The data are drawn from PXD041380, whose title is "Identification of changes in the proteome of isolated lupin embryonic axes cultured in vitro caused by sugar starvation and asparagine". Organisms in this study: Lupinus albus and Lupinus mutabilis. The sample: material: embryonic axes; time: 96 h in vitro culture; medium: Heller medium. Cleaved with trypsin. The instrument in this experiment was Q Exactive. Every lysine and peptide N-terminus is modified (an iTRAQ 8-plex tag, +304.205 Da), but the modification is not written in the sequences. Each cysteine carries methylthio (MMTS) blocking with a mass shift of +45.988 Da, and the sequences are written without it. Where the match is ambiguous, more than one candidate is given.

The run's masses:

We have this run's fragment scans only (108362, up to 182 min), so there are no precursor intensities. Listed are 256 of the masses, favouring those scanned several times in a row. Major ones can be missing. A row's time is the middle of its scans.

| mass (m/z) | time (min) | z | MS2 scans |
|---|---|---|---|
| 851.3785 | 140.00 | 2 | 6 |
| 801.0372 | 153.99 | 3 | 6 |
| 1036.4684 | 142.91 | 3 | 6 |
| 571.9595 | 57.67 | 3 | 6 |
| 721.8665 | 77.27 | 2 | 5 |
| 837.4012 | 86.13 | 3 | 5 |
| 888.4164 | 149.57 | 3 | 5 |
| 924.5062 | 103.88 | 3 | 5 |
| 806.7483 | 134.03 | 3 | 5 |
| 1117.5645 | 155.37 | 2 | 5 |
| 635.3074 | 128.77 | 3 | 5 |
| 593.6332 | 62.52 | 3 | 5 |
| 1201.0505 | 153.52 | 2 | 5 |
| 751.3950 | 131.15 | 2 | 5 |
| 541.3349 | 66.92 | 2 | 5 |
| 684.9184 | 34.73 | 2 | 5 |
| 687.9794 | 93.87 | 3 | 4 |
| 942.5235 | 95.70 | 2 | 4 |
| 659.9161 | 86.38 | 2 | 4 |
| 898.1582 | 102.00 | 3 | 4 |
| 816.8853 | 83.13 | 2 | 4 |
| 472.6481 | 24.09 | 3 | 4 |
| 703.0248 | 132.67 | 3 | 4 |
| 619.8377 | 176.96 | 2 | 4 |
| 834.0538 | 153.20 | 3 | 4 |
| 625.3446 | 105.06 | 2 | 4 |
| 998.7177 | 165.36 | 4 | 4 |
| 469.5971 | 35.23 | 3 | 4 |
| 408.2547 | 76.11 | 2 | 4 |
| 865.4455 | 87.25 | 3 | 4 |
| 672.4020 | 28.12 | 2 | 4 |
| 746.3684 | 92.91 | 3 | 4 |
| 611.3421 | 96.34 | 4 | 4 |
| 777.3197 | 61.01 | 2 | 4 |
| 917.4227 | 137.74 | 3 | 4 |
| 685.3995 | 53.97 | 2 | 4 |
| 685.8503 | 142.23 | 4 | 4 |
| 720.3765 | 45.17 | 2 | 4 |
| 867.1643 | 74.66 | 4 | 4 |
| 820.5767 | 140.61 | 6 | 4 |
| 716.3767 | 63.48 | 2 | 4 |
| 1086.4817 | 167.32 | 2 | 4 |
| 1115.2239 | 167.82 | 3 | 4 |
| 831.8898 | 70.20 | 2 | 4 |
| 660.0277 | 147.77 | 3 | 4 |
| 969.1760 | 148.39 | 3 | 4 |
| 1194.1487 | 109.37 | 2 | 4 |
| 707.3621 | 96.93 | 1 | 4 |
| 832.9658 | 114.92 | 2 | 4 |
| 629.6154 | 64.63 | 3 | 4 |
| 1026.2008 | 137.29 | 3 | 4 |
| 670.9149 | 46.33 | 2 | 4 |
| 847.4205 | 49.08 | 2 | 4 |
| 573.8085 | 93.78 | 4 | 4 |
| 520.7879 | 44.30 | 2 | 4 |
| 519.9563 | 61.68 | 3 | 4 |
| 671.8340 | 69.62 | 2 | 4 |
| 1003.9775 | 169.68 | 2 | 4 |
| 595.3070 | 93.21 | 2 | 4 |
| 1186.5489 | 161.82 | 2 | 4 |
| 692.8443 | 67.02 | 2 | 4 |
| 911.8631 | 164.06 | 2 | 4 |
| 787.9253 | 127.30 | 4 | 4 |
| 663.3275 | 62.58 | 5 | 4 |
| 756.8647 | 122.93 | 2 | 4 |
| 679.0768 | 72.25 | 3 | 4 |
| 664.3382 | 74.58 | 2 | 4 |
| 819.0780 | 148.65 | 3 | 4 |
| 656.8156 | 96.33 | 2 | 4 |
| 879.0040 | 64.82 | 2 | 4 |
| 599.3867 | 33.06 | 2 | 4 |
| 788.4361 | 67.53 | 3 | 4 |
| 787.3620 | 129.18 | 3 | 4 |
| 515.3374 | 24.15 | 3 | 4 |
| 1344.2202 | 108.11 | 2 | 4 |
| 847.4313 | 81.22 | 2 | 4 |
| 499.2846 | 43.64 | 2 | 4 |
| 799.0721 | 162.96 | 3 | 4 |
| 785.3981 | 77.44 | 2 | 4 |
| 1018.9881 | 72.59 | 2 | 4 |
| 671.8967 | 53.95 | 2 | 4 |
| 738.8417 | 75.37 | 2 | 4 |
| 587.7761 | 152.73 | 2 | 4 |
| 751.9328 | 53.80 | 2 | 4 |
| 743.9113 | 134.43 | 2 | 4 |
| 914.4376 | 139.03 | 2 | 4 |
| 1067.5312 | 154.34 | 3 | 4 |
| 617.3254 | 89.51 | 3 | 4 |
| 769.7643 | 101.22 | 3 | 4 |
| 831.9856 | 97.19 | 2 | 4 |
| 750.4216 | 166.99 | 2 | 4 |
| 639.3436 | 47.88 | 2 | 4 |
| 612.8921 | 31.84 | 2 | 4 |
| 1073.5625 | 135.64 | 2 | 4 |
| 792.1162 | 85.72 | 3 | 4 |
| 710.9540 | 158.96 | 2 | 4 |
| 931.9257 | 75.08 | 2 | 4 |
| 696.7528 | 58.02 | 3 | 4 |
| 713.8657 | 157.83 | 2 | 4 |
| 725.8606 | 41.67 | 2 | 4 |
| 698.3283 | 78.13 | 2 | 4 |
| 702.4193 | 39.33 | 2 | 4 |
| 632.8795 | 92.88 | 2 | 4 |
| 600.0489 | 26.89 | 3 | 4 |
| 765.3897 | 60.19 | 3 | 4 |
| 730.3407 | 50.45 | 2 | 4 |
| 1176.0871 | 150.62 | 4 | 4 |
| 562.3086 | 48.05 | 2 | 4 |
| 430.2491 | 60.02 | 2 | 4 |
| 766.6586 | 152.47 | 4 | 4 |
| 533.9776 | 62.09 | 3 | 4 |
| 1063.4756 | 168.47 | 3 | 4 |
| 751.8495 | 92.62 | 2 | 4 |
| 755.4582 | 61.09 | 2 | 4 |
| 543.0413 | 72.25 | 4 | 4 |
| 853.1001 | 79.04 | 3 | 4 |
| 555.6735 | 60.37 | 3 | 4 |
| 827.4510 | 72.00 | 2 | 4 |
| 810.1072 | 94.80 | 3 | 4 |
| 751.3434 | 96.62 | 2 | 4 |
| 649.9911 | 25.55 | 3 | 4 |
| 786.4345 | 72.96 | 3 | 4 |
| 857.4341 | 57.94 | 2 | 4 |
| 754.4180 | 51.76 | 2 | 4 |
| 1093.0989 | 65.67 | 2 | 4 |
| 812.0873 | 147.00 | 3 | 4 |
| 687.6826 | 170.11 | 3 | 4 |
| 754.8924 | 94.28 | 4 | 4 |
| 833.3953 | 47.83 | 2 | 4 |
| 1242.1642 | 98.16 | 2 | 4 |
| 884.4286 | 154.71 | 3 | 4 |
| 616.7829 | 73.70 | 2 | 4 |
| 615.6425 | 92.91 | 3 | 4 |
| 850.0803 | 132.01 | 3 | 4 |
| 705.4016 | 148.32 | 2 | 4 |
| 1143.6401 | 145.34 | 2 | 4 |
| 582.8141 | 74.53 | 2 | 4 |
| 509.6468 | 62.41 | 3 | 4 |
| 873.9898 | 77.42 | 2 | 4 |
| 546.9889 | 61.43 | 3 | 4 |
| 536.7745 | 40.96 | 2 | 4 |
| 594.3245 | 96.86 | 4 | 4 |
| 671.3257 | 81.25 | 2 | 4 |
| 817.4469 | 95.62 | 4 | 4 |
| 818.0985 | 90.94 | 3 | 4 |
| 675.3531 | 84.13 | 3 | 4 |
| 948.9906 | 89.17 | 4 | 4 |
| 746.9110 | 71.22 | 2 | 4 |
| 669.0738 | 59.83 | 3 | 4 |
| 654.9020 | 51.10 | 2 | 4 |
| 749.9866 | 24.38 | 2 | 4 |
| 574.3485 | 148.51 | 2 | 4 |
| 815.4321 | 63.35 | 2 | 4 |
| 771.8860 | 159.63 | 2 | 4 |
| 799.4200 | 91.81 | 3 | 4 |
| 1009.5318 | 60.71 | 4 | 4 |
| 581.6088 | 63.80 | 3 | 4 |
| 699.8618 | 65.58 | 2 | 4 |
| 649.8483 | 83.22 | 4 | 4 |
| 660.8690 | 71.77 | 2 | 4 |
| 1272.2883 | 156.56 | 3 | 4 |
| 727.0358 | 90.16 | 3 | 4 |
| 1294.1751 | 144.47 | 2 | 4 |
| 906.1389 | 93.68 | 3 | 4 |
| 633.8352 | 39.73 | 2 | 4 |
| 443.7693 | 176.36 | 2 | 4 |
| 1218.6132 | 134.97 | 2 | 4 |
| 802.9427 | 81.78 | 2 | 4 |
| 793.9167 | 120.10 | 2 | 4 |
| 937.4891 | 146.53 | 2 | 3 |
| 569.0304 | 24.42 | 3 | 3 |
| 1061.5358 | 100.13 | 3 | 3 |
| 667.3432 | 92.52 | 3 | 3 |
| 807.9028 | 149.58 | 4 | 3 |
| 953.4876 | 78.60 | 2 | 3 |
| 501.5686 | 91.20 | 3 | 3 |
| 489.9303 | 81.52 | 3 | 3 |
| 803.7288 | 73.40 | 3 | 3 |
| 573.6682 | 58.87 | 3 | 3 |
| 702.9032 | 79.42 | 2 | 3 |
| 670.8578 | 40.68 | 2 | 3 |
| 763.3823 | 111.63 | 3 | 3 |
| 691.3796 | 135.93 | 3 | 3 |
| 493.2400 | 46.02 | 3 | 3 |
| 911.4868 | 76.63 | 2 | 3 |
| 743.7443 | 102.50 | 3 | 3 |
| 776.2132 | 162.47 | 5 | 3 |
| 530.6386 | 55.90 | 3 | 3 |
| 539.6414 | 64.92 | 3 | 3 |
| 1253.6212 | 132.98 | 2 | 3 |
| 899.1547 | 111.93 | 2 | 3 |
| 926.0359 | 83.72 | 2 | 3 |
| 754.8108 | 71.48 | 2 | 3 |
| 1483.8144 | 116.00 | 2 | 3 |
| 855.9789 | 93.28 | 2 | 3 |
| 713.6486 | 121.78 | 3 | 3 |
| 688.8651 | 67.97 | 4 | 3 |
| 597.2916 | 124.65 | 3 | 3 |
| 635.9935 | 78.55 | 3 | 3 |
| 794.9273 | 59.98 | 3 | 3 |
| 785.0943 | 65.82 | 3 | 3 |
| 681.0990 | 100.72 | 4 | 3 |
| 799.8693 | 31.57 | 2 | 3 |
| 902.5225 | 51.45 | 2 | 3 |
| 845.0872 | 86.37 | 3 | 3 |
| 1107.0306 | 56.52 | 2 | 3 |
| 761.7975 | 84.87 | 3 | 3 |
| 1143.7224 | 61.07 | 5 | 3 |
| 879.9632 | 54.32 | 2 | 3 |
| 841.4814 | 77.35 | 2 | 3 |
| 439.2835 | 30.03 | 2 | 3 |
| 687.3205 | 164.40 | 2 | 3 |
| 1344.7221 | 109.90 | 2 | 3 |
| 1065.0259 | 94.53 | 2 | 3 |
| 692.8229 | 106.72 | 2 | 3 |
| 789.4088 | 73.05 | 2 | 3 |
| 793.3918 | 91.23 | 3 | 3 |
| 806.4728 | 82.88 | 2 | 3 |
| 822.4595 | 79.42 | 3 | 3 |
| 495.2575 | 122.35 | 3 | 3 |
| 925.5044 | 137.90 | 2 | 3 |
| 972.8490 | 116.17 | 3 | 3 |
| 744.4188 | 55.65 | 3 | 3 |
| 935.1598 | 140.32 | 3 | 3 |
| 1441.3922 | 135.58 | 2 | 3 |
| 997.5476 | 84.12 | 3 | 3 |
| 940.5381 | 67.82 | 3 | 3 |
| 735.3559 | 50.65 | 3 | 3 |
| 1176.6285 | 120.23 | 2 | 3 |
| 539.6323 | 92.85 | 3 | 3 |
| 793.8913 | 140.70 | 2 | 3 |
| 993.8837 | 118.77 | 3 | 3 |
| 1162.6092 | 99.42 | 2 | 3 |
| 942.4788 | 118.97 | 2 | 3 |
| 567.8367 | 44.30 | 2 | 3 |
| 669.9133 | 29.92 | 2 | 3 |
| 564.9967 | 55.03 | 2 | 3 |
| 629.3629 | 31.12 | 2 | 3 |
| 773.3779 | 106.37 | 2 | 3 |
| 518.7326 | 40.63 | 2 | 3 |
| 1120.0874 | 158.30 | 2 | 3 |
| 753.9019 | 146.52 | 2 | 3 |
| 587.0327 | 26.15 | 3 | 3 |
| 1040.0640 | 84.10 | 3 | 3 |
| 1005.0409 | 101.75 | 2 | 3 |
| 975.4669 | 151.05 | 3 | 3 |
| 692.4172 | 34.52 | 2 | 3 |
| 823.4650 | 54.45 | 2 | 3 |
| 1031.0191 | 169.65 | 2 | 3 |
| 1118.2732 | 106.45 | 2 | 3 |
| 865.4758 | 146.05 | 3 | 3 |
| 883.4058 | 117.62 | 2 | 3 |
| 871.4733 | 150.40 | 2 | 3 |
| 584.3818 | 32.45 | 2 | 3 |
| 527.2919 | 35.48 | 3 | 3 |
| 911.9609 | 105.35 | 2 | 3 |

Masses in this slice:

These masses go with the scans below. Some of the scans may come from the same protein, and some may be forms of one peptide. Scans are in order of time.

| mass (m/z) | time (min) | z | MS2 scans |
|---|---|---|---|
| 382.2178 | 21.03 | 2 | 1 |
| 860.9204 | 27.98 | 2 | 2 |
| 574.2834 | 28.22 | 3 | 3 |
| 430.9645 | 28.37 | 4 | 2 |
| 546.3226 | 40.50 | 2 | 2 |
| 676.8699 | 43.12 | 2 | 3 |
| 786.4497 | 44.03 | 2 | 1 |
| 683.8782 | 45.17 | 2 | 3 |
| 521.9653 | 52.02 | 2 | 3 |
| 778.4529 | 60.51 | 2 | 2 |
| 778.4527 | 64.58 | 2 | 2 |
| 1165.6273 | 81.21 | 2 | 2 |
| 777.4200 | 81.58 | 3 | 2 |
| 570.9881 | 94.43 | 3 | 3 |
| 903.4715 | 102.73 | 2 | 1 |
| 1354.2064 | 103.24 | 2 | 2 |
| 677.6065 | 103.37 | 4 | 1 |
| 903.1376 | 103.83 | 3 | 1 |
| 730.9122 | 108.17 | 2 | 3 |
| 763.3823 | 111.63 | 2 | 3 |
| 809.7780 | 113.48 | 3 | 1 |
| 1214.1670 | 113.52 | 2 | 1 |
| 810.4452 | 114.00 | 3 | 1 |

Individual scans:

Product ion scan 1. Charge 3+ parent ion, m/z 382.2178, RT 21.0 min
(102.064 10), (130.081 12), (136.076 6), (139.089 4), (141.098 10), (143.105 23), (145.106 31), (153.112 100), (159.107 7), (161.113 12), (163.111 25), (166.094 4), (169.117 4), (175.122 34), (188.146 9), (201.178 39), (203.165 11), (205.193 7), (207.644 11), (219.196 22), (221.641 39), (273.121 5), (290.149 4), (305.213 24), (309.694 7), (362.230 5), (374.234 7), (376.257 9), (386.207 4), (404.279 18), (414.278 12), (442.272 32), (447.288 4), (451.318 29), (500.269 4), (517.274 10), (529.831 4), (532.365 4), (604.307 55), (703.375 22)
Peaks accounted for:
175.122  y1
221.641  b1²⁺
273.121  y2-NH3
290.149  y2
305.213  tag ion
386.207  y3-NH3
414.278  a1
442.272  b1
517.274  y4
604.307  y5
703.375  y6
Peptide: HVSNLDR
Confidence: very high, 99%

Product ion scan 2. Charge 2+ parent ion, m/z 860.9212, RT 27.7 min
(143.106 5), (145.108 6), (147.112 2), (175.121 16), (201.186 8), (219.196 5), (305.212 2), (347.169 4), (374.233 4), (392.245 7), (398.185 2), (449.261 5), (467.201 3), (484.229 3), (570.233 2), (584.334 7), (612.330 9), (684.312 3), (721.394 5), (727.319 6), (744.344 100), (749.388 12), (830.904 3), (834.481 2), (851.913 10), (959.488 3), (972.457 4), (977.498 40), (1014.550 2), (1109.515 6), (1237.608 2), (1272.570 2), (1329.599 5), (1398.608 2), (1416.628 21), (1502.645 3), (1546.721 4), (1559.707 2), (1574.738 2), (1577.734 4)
Peaks accounted for:
175.121  y1
305.212  tag ion
347.169  y3
392.245  b1
398.185  internal PYH
449.261  b2
467.201  y4-NH3
484.229  y4
570.233  internal PYHGD
584.334  a3
612.330  b3
721.394  a4
727.319  y6-NH3
744.344  y6
749.388  b4
851.913  prec-H2O²⁺
959.488  b6-H2O
972.457  y8
977.498  b6
1109.515  y9
1237.608  b8
1272.570  y10
1329.599  y11
1546.721  b11
Peptide: SGYHIDPYHGDR
Confidence: very high, 99%

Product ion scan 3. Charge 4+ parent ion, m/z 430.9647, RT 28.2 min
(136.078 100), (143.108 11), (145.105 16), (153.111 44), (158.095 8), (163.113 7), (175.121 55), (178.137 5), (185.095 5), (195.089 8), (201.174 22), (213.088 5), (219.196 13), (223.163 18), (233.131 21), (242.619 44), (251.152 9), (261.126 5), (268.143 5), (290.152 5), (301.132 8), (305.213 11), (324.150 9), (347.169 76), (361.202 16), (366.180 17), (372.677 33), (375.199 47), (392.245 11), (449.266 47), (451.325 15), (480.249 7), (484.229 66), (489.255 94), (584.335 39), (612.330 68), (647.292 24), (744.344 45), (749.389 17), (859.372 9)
Same neutral mass as scan 2, in a different charge state and at about the same time. Shared peaks include that scan's b1, b2, b3, b4, y1, y3, y4 and y6.
Peaks accounted for:
136.078  imm Y
158.095  y1-NH3
175.121  y1
185.095  internal DP-CO
195.089  internal HG
213.088  internal DP
233.131  internal PY-CO
242.619  y4²⁺
251.152  internal HI
261.126  internal PY
301.132  internal YH
305.213  tag ion
324.150  y5²⁺
347.169  y3
366.180  internal HID
372.677  y6²⁺
375.199  b4²⁺
392.245  b1
449.266  b2
480.249  b6-H2O²⁺
484.229  y4
489.255  b6²⁺
584.335  a3
612.330  b3
647.292  y5
744.344  y6
749.389  b4
859.372  y7
Peptide: SGYHIDPYHGDR
Confidence: very high, 99%

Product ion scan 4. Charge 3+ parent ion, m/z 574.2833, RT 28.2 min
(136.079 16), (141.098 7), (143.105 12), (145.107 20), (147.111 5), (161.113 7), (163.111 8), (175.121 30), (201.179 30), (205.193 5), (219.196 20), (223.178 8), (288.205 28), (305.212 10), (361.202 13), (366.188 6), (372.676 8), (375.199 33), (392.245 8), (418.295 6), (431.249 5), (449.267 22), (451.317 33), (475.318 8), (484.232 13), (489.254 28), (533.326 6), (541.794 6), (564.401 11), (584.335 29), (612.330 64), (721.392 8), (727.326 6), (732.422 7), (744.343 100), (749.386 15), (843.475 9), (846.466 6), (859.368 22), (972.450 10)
The same neutral mass as scan 2, in a different charge state. Recurring here: that scan's b1, b2, b3, b4, y1, y4, y6 and y8.
Peaks accounted for:
175.121  y1
305.212  tag ion
366.188  b4-H2O²⁺
372.676  y6²⁺
375.199  b4²⁺
392.245  b1
431.249  b2-H2O
449.267  b2
484.232  y4
489.254  b6²⁺
584.335  a3
612.330  b3
721.392  a4
727.326  y6-NH3
744.343  y6
749.386  b4
859.368  y7
972.450  y8
Peptide: SGYHIDPYHGDR
Confidence: very high, 99%

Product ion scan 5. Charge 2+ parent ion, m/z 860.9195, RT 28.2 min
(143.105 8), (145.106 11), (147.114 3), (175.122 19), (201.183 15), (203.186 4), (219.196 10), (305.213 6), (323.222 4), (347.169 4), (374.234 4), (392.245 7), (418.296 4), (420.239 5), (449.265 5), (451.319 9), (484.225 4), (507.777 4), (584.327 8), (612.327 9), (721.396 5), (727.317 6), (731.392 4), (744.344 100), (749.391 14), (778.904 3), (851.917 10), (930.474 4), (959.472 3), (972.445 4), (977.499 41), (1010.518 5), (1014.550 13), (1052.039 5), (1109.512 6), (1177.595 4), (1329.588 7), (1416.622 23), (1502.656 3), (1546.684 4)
The same precursor as scan 2. The peaks in common include that scan's b6, y1, y3, y4, y6, y8, y9 and y11.
Peaks accounted for:
175.122  y1
305.213  tag ion
347.169  y3
392.245  b1
449.265  b2
484.225  y4
584.327  a3
612.327  b3
721.396  a4
727.317  y6-NH3
731.392  b4-H2O
744.344  y6
749.391  b4
851.917  prec-H2O²⁺
959.472  b6-H2O
972.445  y8
977.499  b6
1109.512  y9
1329.588  y11
Peptide: SGYHIDPYHGDR
Confidence: very high, 99%

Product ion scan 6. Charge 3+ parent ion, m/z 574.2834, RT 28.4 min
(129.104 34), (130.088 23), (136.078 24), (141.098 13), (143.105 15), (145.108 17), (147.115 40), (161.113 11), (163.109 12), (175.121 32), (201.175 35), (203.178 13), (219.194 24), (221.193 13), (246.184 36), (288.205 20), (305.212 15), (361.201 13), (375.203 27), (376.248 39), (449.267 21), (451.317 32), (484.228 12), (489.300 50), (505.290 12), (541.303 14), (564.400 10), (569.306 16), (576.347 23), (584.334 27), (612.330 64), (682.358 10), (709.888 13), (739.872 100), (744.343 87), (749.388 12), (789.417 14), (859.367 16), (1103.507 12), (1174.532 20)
Same precursor as scan 4 and at about the same time. The peaks in common include that scan's b2, b3, b4, b4²⁺, y1, y4, y6 and y7.
Peaks accounted for:
136.078  imm Y
175.121  y1
305.212  tag ion
375.203  b4²⁺
449.267  b2
484.228  y4
584.334  a3
612.330  b3
744.343  y6
749.388  b4
859.367  y7
Peptide: SGYHIDPYHGDR
Confidence: very high, 99%

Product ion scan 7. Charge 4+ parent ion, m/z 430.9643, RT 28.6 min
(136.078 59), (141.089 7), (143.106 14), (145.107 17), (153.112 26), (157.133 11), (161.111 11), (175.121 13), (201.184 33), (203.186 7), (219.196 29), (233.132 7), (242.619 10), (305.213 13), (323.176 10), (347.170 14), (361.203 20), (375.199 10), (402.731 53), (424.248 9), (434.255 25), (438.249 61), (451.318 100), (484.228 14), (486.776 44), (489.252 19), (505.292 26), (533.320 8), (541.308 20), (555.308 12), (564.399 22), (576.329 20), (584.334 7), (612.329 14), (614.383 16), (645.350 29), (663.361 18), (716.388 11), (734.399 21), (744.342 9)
Same neutral mass as scan 4, at another charge and at about the same time. The peaks in common include scan 4's b3, b4²⁺, b6²⁺, y1, y4 and y6.
Peaks accounted for:
136.078  imm Y
175.121  y1
242.619  y4²⁺
305.213  tag ion
347.170  y3
375.199  b4²⁺
484.228  y4
489.252  b6²⁺
584.334  a3
612.329  b3
744.342  y6
Peptide: SGYHIDPYHGDR
Confidence: very high, 99%

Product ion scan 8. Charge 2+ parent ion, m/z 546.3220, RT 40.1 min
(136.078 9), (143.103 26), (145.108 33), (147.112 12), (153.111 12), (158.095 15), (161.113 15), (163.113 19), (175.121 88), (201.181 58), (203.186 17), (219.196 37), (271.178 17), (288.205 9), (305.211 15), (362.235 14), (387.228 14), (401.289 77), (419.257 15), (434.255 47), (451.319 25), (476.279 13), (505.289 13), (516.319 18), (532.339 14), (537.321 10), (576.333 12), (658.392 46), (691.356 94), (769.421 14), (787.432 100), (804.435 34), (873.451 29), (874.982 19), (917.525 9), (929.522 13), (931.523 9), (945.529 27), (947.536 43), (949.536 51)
Peaks accounted for:
158.095  y1-NH3
175.121  y1
271.178  y2-NH3
288.205  y2
401.289  y3
434.255  b1
505.289  b2
516.319  y4
537.321  prec-H2O²⁺
576.333  b3
658.392  y6
691.356  b4
804.435  b5
917.525  b6
Peptide: EAADIIR
Confidence: very high, 99%

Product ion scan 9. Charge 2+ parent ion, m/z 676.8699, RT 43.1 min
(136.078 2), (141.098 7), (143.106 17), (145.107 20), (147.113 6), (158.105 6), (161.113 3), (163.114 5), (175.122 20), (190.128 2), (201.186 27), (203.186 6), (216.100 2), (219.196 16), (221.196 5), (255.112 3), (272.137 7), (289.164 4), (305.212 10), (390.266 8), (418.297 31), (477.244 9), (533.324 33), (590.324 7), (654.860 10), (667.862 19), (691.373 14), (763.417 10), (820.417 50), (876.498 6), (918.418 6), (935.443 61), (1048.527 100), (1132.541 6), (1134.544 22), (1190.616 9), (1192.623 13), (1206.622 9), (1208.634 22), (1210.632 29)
Peaks accounted for:
175.122  y1
216.100  internal TN
272.137  y2-NH3
289.164  y2
305.212  tag ion
418.297  b1
477.244  y4
533.324  b2
590.324  y5
667.862  prec-H2O²⁺
691.373  y6
763.417  b4
820.417  y7
876.498  b5
918.418  y8-NH3
935.443  y8
Peptide: IDETLSTNR
Confidence: very high, 99%

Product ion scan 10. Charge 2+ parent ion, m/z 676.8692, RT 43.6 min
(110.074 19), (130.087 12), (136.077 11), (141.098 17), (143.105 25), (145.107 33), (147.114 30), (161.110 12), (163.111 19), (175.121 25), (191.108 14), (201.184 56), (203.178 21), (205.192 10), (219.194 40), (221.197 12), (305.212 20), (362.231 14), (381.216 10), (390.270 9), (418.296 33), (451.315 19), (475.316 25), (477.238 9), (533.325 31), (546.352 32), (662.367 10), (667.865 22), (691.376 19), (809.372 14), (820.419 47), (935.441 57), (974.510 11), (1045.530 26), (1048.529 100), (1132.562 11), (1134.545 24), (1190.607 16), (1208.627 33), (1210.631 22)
The same precursor as scan 9. Recurring here: scan 9's b1, b2, y1, y4, y6, y7 and y8.
Peaks accounted for:
175.121  y1
305.212  tag ion
418.296  b1
477.238  y4
533.325  b2
662.367  b3
667.865  prec-H2O²⁺
691.376  y6
820.419  y7
935.441  y8
Peptide: IDETLSTNR
Confidence: very high, 99%

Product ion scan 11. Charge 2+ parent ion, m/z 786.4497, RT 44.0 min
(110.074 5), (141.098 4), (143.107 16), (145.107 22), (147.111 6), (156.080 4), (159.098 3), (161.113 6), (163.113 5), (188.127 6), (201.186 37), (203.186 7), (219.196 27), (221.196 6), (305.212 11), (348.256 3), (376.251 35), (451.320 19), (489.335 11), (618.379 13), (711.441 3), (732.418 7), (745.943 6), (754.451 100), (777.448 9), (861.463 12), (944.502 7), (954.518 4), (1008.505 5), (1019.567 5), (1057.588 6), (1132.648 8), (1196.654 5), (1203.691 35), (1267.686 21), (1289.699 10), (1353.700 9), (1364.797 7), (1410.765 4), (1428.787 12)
Peaks accounted for:
305.212  tag ion
348.256  a1
376.251  b1
451.320  y1
489.335  b2
618.379  b3
711.441  y3
732.418  b4
754.451  prec-CH4SO²⁺
777.448  prec-H2O²⁺
861.463  b5
944.502  b6-CH4SO
954.518  y5
1008.505  b6
1019.567  y6-CH4SO
1057.588  b7-CH4SO
1132.648  y7-CH4SO
1196.654  y7
Peptide: ALENEM[Oxidation]LK
Confidence: very high, 99%

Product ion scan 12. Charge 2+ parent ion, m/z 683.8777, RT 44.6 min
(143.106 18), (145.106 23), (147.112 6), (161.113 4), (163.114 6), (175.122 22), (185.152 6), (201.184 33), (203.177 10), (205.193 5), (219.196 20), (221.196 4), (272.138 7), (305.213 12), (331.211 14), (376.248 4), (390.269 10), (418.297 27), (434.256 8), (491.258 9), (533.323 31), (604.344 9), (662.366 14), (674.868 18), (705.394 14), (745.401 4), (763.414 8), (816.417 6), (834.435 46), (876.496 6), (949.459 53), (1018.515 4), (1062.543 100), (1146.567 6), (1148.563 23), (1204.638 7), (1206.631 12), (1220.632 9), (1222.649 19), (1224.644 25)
Peaks accounted for: none made
Peptide: none found

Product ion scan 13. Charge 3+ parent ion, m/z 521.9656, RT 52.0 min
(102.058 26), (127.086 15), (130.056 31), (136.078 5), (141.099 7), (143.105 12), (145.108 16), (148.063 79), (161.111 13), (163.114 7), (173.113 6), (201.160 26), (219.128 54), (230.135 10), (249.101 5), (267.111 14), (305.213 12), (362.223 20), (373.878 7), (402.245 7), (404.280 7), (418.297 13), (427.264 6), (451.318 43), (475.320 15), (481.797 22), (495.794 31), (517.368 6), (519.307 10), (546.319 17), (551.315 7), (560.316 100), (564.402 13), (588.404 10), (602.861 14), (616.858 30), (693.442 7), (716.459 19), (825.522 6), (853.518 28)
Peaks accounted for:
148.063  y1
249.101  internal HE-H2O
267.111  internal HE
305.213  tag ion
427.264  b5²⁺
475.320  b2
495.794  b6²⁺
551.315  b7-H2O²⁺
560.316  b7²⁺
588.404  b3
616.858  b8²⁺
716.459  b4
825.522  a5
853.518  b5
Peptide: GLLQHHEIIAE
Confidence: very high, 98%

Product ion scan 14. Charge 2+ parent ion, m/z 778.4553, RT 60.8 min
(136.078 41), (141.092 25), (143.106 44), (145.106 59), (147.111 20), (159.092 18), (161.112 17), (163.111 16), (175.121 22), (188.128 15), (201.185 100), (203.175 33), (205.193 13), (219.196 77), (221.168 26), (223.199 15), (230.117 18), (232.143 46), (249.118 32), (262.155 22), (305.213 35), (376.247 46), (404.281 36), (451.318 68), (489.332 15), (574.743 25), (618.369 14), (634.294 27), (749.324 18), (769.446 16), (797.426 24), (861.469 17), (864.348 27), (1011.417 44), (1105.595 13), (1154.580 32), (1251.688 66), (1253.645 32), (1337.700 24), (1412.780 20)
Compared with scan 11, this peptide measures about 15.99 Da lighter. Recurring here: scan 11's b1, b2, b3, b5 and y1.
Peaks accounted for:
305.213  tag ion
376.247  b1
451.318  y1
489.332  b2
618.369  b3
769.446  prec-H2O²⁺
861.469  b5
1105.595  b7
Peptide: ALENEMLK
Confidence: high, 90%

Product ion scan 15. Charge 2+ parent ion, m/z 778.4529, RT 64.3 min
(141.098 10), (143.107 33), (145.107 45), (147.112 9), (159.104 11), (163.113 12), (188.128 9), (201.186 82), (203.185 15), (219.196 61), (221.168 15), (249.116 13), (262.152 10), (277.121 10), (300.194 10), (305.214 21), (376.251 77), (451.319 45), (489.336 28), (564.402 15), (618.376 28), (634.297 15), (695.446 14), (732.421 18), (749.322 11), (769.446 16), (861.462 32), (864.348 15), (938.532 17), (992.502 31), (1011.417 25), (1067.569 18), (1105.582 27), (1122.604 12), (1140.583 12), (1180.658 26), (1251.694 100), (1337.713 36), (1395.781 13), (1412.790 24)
Same precursor as scan 14, but 4 min later. Shared peaks include scan 14's b1, b2, b3, b5, b7 and y1.
Peaks accounted for:
305.214  tag ion
376.251  b1
451.319  y1
489.336  b2
564.402  y2
618.376  b3
695.446  y3
732.421  b4
769.446  prec-H2O²⁺
861.462  b5
938.532  y5
992.502  b6
1067.569  y6
1105.582  b7
1180.658  y7
Peptide: ALENEMLK
Confidence: very high, 99%

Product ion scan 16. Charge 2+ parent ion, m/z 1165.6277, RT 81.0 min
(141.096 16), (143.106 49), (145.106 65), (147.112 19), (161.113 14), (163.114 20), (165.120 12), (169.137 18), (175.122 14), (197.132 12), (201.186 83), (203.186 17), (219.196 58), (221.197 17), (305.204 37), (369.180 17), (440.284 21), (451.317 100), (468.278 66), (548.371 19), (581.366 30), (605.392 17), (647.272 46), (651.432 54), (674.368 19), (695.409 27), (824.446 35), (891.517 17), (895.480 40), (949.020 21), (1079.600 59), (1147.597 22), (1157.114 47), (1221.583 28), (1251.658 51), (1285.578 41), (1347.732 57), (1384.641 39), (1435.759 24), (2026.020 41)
Peaks accounted for:
440.284  a1
451.317  y1
468.278  b1
581.366  b2
651.432  y3
674.368  y10-NH3²⁺
695.409  b3
824.446  b4
895.480  b5
1079.600  b7
1157.114  prec-NH3²⁺
1251.658  y9
1347.732  y10-NH3
1435.759  b11
Peptide: YLNEAALGNANEDSIK
Confidence: high, 90%

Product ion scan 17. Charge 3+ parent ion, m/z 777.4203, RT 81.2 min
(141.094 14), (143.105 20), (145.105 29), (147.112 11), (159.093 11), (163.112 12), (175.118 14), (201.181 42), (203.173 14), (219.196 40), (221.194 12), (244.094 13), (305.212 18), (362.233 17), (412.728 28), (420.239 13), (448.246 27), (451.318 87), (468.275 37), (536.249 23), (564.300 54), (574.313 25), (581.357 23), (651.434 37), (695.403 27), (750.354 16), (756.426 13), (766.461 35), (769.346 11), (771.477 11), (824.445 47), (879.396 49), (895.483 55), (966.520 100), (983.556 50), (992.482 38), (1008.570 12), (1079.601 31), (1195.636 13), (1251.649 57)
Peaks accounted for:
244.094  internal NE
305.212  tag ion
451.318  y1
468.275  b1
581.357  b2
651.434  y3
695.403  b3
766.461  y4
824.445  b4
895.483  b5
966.520  b6
1008.570  y6
1079.601  b7
1251.649  b9
Peptide: YLNEAALGDANQDSIK
Confidence: very high, 98%

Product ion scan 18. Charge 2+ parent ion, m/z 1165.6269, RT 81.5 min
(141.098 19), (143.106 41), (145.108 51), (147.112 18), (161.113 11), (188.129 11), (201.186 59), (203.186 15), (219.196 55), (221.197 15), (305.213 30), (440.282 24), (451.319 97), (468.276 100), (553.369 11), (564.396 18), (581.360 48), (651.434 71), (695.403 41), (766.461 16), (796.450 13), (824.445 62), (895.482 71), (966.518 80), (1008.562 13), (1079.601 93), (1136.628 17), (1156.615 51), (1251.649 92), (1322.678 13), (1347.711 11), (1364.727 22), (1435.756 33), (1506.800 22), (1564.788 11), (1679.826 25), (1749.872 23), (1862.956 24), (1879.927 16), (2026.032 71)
Same neutral mass as scan 17, at another charge and at about the same time. The peaks in common include scan 17's b5, b6, b7, b9, y1, y3, y4 and y6.
Peaks accounted for:
305.213  tag ion
440.282  a1
451.319  y1
468.276  b1
553.369  a2
564.396  y2
581.360  b2
651.434  y3
695.403  b3
766.461  y4
796.450  a4
824.445  b4
895.482  b5
966.518  b6
1008.562  y6
1079.601  b7
1136.628  b8
1156.615  prec-H2O²⁺
1251.649  b9
1322.678  b10
1347.711  y10-NH3
1364.727  y10
1435.756  y11
1506.800  y12
1564.788  b12
1679.826  b13
1749.872  y14
1862.956  y15
1879.927  b15
Peptide: YLNEAALGDANQDSIK
Confidence: high, 90%
Alternative assignments: YLNEAALGNANEDSIK, very low, 5%

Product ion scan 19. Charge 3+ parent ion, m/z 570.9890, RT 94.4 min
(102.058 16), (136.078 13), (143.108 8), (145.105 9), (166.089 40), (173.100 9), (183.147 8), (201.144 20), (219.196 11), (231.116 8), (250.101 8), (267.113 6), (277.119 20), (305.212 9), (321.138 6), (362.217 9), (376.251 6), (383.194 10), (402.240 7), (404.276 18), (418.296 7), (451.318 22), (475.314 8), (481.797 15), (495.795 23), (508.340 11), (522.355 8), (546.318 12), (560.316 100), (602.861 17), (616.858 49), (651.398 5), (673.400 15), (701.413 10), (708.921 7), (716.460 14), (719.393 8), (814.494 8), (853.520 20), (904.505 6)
Against scan 13, the neutral mass is about 147.07 Da heavier. Recurring here: scan 13's b2, b4, b5, b6²⁺, b7²⁺ and b8²⁺.
Peaks accounted for:
166.089  y1
277.119  y2-H2O
305.212  tag ion
475.314  b2
495.795  b6²⁺
560.316  b7²⁺
616.858  b8²⁺
673.400  b9²⁺
708.921  b10²⁺
716.460  b4
853.520  b5
Peptide: GLLQHHEIIAEF
Confidence: very high, 99%

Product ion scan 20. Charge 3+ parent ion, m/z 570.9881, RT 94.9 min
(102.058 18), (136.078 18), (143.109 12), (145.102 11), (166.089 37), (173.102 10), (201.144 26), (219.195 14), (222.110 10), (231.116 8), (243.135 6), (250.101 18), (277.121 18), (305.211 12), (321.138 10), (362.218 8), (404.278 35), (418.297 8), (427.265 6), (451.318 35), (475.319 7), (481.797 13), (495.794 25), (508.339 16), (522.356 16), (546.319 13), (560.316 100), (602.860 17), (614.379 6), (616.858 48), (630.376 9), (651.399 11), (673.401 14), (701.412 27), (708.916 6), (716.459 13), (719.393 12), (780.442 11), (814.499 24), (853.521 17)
Same precursor as scan 19. The peaks in common include scan 19's b4, b5, b6²⁺, b7²⁺, b8²⁺, b9²⁺, b10²⁺ and y1.
Peaks accounted for:
166.089  y1
243.135  internal EI
277.121  y2-H2O
305.211  tag ion
427.265  b5²⁺
475.319  b2
495.794  b6²⁺
560.316  b7²⁺
616.858  b8²⁺
673.401  b9²⁺
708.916  b10²⁺
716.459  b4
853.521  b5
Peptide: GLLQHHEIIAEF
Confidence: very high, 98%

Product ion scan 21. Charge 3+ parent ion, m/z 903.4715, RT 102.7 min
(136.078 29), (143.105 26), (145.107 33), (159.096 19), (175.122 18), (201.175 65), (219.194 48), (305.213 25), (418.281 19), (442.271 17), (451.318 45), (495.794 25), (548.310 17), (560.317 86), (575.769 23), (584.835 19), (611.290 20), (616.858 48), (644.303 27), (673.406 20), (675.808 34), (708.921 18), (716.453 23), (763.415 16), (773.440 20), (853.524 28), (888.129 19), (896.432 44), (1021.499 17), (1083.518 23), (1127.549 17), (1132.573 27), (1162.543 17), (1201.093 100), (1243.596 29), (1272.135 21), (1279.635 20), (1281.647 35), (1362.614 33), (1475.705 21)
Peaks accounted for:
175.122  y1
305.213  tag ion
495.794  b6²⁺
560.317  b7²⁺
616.858  b8²⁺
644.303  y5
673.406  b9²⁺
708.921  b10²⁺
773.440  b11²⁺
853.524  b5
1162.543  y9
1362.614  y11
1475.705  y12
Peptide: GLLQHHEIIAEFEEIPEENR as its M+1 isotope
Confidence: very high, 99%

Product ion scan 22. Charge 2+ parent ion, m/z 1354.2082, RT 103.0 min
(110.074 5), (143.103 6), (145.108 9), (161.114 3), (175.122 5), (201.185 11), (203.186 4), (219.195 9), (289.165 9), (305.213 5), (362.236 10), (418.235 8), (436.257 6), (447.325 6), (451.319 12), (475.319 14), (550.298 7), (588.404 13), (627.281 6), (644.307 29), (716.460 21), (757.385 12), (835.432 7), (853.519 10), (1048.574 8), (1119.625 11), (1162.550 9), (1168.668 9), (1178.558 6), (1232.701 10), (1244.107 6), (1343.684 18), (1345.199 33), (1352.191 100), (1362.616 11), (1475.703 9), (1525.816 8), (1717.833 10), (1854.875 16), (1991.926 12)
Relative to scan 19, this peptide measures about 996.46 Da heavier. Recurring here: scan 19's b2, b4 and b5. Moved by the same mass: scan 19's y1 to 1162.550 (y9 here).
Peaks accounted for:
175.122  y1
289.165  y2
305.213  tag ion
362.236  b1
447.325  a2
475.319  b2
588.404  b3
627.281  y5-NH3
644.307  y5
716.460  b4
757.385  y6
853.519  b5
1119.625  b7
1162.550  y9
1232.701  b8
1345.199  prec-H2O²⁺
1362.616  y11
1475.703  y12
1717.833  y14
1854.875  y15
1991.926  y16
Peptide: GLLQHHEIIAEFEEIPEENR
Confidence: very high, 99%

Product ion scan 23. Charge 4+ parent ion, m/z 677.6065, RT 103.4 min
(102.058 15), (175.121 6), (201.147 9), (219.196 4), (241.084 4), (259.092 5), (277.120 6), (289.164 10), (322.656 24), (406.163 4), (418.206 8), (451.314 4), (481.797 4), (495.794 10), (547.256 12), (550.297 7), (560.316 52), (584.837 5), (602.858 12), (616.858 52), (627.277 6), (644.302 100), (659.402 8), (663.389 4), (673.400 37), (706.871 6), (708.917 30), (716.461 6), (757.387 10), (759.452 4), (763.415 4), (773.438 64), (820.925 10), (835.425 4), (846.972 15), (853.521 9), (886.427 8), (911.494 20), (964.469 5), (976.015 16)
Same neutral mass as scan 22, in a different charge state and at about the same time. The peaks in common include that scan's b4, b5, y1, y2, y5 and y6.
Peaks accounted for:
175.121  y1
241.084  internal EE-H2O
259.092  internal EE
277.120  internal EF
289.164  y2
322.656  y5²⁺
406.163  internal EFE
418.206  y3
495.794  b6²⁺
547.256  y4
560.316  b7²⁺
616.858  b8²⁺
627.277  y5-NH3
644.302  y5
673.400  b9²⁺
708.917  b10²⁺
716.461  b4
757.387  y6
773.438  b11²⁺
846.972  b12²⁺
853.521  b5
886.427  y7
911.494  b13²⁺
976.015  b14²⁺
Peptide: GLLQHHEIIAEFEEIPEENR
Confidence: very high, 99%

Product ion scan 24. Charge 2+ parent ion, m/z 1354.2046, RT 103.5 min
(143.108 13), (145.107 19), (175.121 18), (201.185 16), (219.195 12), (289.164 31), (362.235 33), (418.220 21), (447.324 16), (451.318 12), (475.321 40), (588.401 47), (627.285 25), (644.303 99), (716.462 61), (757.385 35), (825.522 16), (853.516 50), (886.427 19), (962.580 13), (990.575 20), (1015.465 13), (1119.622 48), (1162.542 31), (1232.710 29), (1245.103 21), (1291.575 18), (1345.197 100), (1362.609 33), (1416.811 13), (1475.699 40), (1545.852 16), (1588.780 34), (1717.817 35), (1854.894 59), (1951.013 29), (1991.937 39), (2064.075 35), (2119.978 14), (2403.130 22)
Same neutral mass as scan 23, in a different charge state and at about the same time. Shared peaks include scan 23's b4, b5, y1, y2, y5, y6 and y7.
Peaks accounted for:
175.121  y1
289.164  y2
362.235  b1
447.324  a2
475.321  b2
588.401  b3
627.285  y5-NH3
644.303  y5
716.462  b4
757.385  y6
825.522  a5
853.516  b5
886.427  y7
962.580  a6
990.575  b6
1015.465  y8
1119.622  b7
1162.542  y9
1232.710  b8
1291.575  y10
1345.197  prec-H2O²⁺
1362.609  y11
1416.811  b10
1475.699  y12
1545.852  b11
1588.780  y13
1717.817  y14
1854.894  y15
1951.013  b14
1991.937  y16
2064.075  b15
2119.978  y17
Peptide: GLLQHHEIIAEFEEIPEENR
Confidence: very high, 99%

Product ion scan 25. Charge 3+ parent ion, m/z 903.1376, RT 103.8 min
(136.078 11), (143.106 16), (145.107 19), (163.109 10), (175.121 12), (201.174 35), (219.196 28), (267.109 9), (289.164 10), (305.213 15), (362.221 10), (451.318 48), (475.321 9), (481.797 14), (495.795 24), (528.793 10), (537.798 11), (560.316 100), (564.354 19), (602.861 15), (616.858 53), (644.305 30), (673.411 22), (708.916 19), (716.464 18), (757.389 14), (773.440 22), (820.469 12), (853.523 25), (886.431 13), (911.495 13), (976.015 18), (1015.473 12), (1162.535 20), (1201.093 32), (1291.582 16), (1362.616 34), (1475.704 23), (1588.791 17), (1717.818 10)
Same neutral mass as scan 24, in a different charge state and at about the same time. Shared peaks include scan 24's y7, y8, y9, y10, y11, y12, y13 and y14.
Peaks accounted for:
175.121  y1
267.109  internal HE
289.164  y2
305.213  tag ion
475.321  b2
495.795  b6²⁺
560.316  b7²⁺
616.858  b8²⁺
644.305  y5
673.411  b9²⁺
708.916  b10²⁺
716.464  b4
757.389  y6
773.440  b11²⁺
853.523  b5
886.431  y7
911.495  b13²⁺
976.015  b14²⁺
1015.473  y8
1162.535  y9
1291.582  y10
1362.616  y11
1475.704  y12
1588.791  y13
1717.818  y14
Peptide: GLLQHHEIIAEFEEIPEENR
Confidence: very high, 99%

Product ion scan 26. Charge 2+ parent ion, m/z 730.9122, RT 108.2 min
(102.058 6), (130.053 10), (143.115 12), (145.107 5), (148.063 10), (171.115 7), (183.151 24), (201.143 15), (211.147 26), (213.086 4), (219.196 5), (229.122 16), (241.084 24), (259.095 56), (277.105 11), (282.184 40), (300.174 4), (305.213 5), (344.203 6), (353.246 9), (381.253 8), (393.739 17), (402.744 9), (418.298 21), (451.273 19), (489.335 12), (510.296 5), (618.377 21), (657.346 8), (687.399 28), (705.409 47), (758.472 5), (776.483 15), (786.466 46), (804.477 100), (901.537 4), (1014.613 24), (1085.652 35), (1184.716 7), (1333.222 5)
Peaks accounted for:
148.063  y1
183.151  internal PL-CO
211.147  internal PL
259.095  y2-H2O
277.105  y2
282.184  internal PLA
305.213  tag ion
381.253  internal VPLA
418.298  b1
489.335  b2
510.296  internal PLAVE
618.377  b3
657.346  y6
687.399  b4-H2O
705.409  b4
776.483  a5
786.466  b5-H2O
804.477  b5
901.537  b6
1014.613  b7
1085.652  b8
1184.716  b9
Peptide: LAESVPLAVEE
Confidence: very high, 99%

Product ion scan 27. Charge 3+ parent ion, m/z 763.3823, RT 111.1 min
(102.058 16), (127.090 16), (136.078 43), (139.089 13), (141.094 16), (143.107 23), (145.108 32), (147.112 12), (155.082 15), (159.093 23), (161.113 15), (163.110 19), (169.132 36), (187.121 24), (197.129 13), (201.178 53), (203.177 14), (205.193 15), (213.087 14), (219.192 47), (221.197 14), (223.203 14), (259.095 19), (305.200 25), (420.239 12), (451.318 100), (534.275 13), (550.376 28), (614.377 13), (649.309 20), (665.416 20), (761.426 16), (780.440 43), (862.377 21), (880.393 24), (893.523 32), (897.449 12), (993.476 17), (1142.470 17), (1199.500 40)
Peaks accounted for:
420.239  b1
451.318  y1
649.309  b3
665.416  y3
780.440  y4
862.377  b6-H2O
880.393  b6
893.523  y5
993.476  b7
1142.470  b8
1199.500  b9
Peptide: N[Deamidated]DNSGSLCGPVIDDVK
Confidence: moderate, 70%
Alternative assignments: NDN[Deamidated]SGSLCGPVIDDVK, very low, 15%; NDN[Deamidated]SGSLCGPVLDDVK, very low, 15%

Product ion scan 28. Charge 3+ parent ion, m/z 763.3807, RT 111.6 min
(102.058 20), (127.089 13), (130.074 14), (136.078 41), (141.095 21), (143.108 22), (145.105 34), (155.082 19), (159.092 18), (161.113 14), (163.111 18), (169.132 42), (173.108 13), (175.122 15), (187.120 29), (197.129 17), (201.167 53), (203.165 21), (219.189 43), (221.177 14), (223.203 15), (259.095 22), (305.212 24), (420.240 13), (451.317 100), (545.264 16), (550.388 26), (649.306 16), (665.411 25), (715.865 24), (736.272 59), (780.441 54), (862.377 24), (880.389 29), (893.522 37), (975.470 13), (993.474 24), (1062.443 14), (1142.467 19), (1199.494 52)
Peaks accounted for:
305.212  tag ion
420.240  b1
451.317  y1
550.388  y2
649.306  b3
665.411  y3
780.441  y4
862.377  b6-H2O
880.389  b6
893.522  y5
975.470  b7-H2O
993.474  b7
1142.467  b8
1199.494  b9
Peptide: N[Deamidated]DNSGSLCGPVIDDVK
Confidence: low, 50%
Alternative assignments: N[Deamidated]DNSGSLCGPVLDDVK, low, 50%

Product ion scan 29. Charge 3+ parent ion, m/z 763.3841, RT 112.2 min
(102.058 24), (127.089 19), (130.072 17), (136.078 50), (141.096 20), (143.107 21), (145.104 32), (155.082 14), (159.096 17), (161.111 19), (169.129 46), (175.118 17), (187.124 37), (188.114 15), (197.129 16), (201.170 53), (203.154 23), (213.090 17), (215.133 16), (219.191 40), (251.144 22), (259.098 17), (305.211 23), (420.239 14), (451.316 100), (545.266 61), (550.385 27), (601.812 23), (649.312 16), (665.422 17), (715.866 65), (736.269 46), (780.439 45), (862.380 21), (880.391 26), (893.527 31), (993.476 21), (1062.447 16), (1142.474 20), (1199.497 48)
Peaks accounted for:
305.211  tag ion
420.239  b1
451.316  y1
550.385  y2
649.312  b3
780.439  y4
862.380  b6-H2O
880.391  b6
893.527  y5
993.476  b7
1142.474  b8
1199.497  b9
Peptide: N[Deamidated]DNSGSLCGPVIDDVK
Confidence: low, 50%
Alternative assignments: N[Deamidated]DNSGSLCGPVLDDVK, low, 50%

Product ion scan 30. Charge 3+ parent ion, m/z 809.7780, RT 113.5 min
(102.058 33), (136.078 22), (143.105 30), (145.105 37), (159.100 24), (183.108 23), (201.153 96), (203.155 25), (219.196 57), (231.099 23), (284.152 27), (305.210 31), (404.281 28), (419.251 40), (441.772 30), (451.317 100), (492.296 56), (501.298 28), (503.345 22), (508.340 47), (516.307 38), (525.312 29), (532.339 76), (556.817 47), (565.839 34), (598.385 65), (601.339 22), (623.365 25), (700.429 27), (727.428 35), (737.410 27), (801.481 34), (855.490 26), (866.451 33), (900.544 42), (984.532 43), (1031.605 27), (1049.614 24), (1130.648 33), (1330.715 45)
Peaks accounted for:
305.210  tag ion
419.251  b1
451.317  y1
532.339  b2
598.385  y2
700.429  b4
727.428  y3
801.481  b5
855.490  y4
900.544  b6
984.532  y5
1130.648  b8
1330.715  b10
Peptide: NLPATVTEAEIEQEFK
Confidence: very high, 99%

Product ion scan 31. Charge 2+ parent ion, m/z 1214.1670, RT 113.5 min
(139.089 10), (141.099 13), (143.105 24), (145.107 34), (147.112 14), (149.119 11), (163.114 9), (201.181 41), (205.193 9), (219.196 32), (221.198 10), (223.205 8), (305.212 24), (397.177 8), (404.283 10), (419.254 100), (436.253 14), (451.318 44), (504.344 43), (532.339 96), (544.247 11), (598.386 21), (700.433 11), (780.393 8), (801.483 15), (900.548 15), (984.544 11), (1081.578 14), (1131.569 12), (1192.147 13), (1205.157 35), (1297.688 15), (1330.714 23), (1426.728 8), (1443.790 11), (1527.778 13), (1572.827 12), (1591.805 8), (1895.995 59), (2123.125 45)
The same neutral mass as scan 30, at another charge and at about the same time. Recurring here: scan 30's b2, b4, b5, b6, b10, y1, y2 and y5.
Peaks accounted for:
305.212  tag ion
419.254  b1
451.318  y1
504.344  a2
532.339  b2
598.386  y2
700.433  b4
801.483  b5
900.548  b6
984.544  y5
1205.157  prec-H2O²⁺
1297.688  y8
1330.714  b10
1426.728  y9
1443.790  b11
1527.778  y10
1572.827  b12
1895.995  y14
Peptide: NLPATVTEAEIEQEFK
Confidence: very high, 99%

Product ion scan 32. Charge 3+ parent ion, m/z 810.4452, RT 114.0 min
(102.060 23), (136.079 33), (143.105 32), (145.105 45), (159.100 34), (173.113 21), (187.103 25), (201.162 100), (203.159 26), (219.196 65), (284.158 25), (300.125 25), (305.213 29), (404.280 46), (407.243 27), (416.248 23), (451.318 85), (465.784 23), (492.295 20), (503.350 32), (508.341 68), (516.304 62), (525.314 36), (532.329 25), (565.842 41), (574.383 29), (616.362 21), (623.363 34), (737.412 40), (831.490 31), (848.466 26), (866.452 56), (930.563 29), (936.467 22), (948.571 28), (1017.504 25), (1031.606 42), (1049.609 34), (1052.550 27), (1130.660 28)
Peaks accounted for:
305.213  tag ion
451.318  y1
532.329  b2
Peptide: NLPATVTEAEIEQEFK as its M+2 isotope
Confidence: very low, 20%
Alternative assignments: GGGPYGQEVTRGQDLTGK as its M+1 isotope, very low, 10%; another sequence or form, moderate, 70%

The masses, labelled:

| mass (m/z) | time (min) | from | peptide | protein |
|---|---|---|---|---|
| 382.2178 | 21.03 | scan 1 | HVSNLDR | a variant or close relative of Sucrose synthase (A0A6A4Q8V2) |
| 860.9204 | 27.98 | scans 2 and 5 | SGYHIDPYHGDR | Sucrose synthase (A0A6A4Q8V2) |
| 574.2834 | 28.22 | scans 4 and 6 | SGYHIDPYHGDR | Sucrose synthase (A0A6A4Q8V2) |
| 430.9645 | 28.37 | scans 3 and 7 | SGYHIDPYHGDR | Sucrose synthase (A0A6A4Q8V2) |
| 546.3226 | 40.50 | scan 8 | EAADIIR | Ribulose bisphosphate carboxylase/oxygenase activase, chloroplastic (A0A6A4PWS8) |
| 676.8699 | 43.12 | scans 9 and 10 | IDETLSTNR | a variant or close relative of Sucrose synthase (A0A6A4Q8V2) |
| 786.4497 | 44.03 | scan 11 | ALENEM[Oxidation]LK | Sucrose synthase (A0A6A4Q8V2) |
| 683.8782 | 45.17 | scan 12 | unassigned | - |
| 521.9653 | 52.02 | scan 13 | GLLQHHEIIAE | Sucrose synthase (A0A6A4Q8V2) |
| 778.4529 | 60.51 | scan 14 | ALENEMLK | Sucrose synthase (A0A6A4Q8V2) |
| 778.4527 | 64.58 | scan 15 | ALENEMLK | Sucrose synthase (A0A6A4Q8V2) |
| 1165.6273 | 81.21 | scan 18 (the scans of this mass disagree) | YLNEAALGDANQDSIK | Ribulose bisphosphate carboxylase/oxygenase activase, chloroplastic (A0A6A4PWS8) |
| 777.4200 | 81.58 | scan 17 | YLNEAALGDANQDSIK | Ribulose bisphosphate carboxylase/oxygenase activase, chloroplastic (A0A6A4PWS8) |
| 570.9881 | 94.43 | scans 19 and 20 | GLLQHHEIIAEF | Sucrose synthase (A0A6A4Q8V2) |
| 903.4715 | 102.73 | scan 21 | GLLQHHEIIAEFEEIPEENR as its M+1 isotope | Sucrose synthase (A0A6A4Q8V2) |
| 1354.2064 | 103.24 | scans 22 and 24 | GLLQHHEIIAEFEEIPEENR | Sucrose synthase (A0A6A4Q8V2) |
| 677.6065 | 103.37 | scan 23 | GLLQHHEIIAEFEEIPEENR | Sucrose synthase (A0A6A4Q8V2) |
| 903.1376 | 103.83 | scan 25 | GLLQHHEIIAEFEEIPEENR | Sucrose synthase (A0A6A4Q8V2) |
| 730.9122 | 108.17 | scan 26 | LAESVPLAVEE | Sucrose synthase (A0A6A4Q8V2) |
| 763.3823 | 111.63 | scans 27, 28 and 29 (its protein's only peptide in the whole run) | N[Deamidated]DNSGSLCGPVIDDVK (site uncertain) | Putative Galactose-binding domain-containing protein (A0A6A4NKY7) (rests on one peptide) |
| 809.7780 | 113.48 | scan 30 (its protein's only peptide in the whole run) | NLPATVTEAEIEQEFK | Putative RNA recognition motif domain, NTF2-like domain-containing protein (A0A6A4NRC1) (rests on one peptide) |
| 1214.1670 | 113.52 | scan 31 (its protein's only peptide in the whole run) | NLPATVTEAEIEQEFK | Putative RNA recognition motif domain, NTF2-like domain-containing protein (A0A6A4NRC1) (rests on one peptide) |
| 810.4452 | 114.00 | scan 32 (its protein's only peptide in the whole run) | NLPATVTEAEIEQEFK as its M+2 isotope (only a guess) | Putative RNA recognition motif domain, NTF2-like domain-containing protein (A0A6A4NRC1), if the peptide is right (rests on one peptide) |

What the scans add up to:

- Scans 1, 2, 3, 4, 5, 6, 7, 9, 10, 11, 13, 14, 15, 19, 20, 21, 22, 23, 24, 25 and 26: 8 peptides of Sucrose synthase (Lalb_Chr07g0181391, A0A6A4Q8V2, Lupinus albus) or of its close relatives.
- Scans 8, 17 and 18: 2 peptides of Ribulose bisphosphate carboxylase/oxygenase activase, chloroplastic (Lalb_Chr10g0104701, A0A6A4PWS8, Lupinus albus). These scans cover residues 214-220 and 418-433 of its 476 residues.